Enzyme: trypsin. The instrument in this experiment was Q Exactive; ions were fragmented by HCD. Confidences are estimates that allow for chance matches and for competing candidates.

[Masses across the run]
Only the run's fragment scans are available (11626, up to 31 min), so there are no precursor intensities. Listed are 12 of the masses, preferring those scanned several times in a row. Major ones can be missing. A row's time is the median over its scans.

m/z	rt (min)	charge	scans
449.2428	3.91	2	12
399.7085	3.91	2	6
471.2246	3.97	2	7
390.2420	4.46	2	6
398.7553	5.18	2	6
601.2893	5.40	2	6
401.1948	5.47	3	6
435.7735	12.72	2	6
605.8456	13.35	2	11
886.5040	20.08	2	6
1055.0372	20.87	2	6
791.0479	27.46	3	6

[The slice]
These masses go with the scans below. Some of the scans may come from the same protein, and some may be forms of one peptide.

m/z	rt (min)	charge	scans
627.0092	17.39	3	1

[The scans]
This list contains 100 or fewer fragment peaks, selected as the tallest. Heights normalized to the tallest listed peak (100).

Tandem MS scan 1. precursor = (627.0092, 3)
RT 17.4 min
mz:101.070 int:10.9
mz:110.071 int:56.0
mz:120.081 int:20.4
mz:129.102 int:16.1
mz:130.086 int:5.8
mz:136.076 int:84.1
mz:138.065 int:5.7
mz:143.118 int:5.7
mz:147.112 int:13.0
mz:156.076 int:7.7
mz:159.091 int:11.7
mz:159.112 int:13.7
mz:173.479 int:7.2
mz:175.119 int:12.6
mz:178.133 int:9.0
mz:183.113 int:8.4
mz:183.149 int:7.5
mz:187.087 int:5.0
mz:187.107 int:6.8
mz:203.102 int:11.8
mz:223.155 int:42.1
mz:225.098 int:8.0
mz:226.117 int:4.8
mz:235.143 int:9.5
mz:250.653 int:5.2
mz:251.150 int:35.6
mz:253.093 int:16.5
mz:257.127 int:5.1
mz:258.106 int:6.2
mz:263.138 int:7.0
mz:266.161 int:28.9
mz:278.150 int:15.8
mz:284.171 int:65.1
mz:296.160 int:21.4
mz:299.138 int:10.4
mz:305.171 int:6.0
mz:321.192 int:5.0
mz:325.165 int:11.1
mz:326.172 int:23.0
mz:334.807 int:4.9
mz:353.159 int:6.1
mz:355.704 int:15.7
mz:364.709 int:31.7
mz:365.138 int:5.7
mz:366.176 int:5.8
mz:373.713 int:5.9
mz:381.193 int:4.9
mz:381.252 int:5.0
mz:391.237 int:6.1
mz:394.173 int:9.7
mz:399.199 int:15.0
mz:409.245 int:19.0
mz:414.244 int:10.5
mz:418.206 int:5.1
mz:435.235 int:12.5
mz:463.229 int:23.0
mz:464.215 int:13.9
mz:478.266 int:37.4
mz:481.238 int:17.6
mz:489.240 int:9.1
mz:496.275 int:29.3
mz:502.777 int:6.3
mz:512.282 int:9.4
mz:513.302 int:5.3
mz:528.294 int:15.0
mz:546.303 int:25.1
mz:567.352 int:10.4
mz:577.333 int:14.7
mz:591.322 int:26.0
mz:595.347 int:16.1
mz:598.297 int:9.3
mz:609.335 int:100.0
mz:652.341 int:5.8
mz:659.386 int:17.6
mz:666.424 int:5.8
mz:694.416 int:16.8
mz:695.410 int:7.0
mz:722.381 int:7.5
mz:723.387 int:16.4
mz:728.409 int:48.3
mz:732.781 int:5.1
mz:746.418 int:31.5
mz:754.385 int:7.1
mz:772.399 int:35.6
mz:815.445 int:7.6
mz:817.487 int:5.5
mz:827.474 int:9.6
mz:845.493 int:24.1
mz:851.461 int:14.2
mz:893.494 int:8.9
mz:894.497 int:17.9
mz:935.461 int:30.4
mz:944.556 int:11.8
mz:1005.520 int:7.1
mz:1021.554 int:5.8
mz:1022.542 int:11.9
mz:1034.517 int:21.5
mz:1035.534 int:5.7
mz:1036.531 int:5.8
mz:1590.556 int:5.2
Ion assignments: y1 +K at 147.112, y2 +H at 284.171, y3 +D at 399.199, y4 +L at 512.282, y5 +P at 609.335, y5 2+ at 305.171, y6 +Y at 772.399, y7 +Y at 935.461, b2 +HL at 251.150, b5 +PPT at 546.303, b6 +L at 659.386, b7 +S at 746.418, b7 2+ at 373.713, b8 +V at 845.493, b9 +V at 944.556, y1-H2O at 129.102, y1-NH3 at 130.086, y2-H2O at 266.161, y5-H2O at 591.322, y6-H2O at 754.385, b5-H2O at 528.294, b6-H2O 2+ at 321.192, b7-H2O at 728.409, b7-H2O 2+ at 364.709, b8-H2O at 827.474, b8-H2O 2+ at 414.244, a2 at 223.155, a8 at 817.487, internal-SV-CO at 159.112, internal-SV at 187.107, internal-DH-CO at 225.098, internal-VY-CO at 235.143, internal-DH at 253.093, internal-VY at 263.138, internal-PPT-H2O at 278.150, internal-PPT at 296.160, internal-PLD at 326.172, internal-LDH at 366.176, internal-LPPT at 409.245, internal-PLDH at 463.229, internal-PPTLS at 496.275, internal-PPTLSV at 595.347, imm H at 110.071, imm Y at 136.076
Proposed peptides: {"HLPPTLSVVYYPLDHK": "near certain, 99%"}

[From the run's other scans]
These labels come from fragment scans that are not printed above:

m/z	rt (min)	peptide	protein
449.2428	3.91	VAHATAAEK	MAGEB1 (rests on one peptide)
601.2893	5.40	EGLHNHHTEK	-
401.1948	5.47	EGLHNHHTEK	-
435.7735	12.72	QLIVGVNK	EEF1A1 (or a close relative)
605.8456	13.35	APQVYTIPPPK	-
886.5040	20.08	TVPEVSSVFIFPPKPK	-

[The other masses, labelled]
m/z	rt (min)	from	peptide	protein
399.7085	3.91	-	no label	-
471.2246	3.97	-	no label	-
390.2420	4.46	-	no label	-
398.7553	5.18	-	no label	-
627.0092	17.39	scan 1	HLPPTLSVVYYPLDHK	-
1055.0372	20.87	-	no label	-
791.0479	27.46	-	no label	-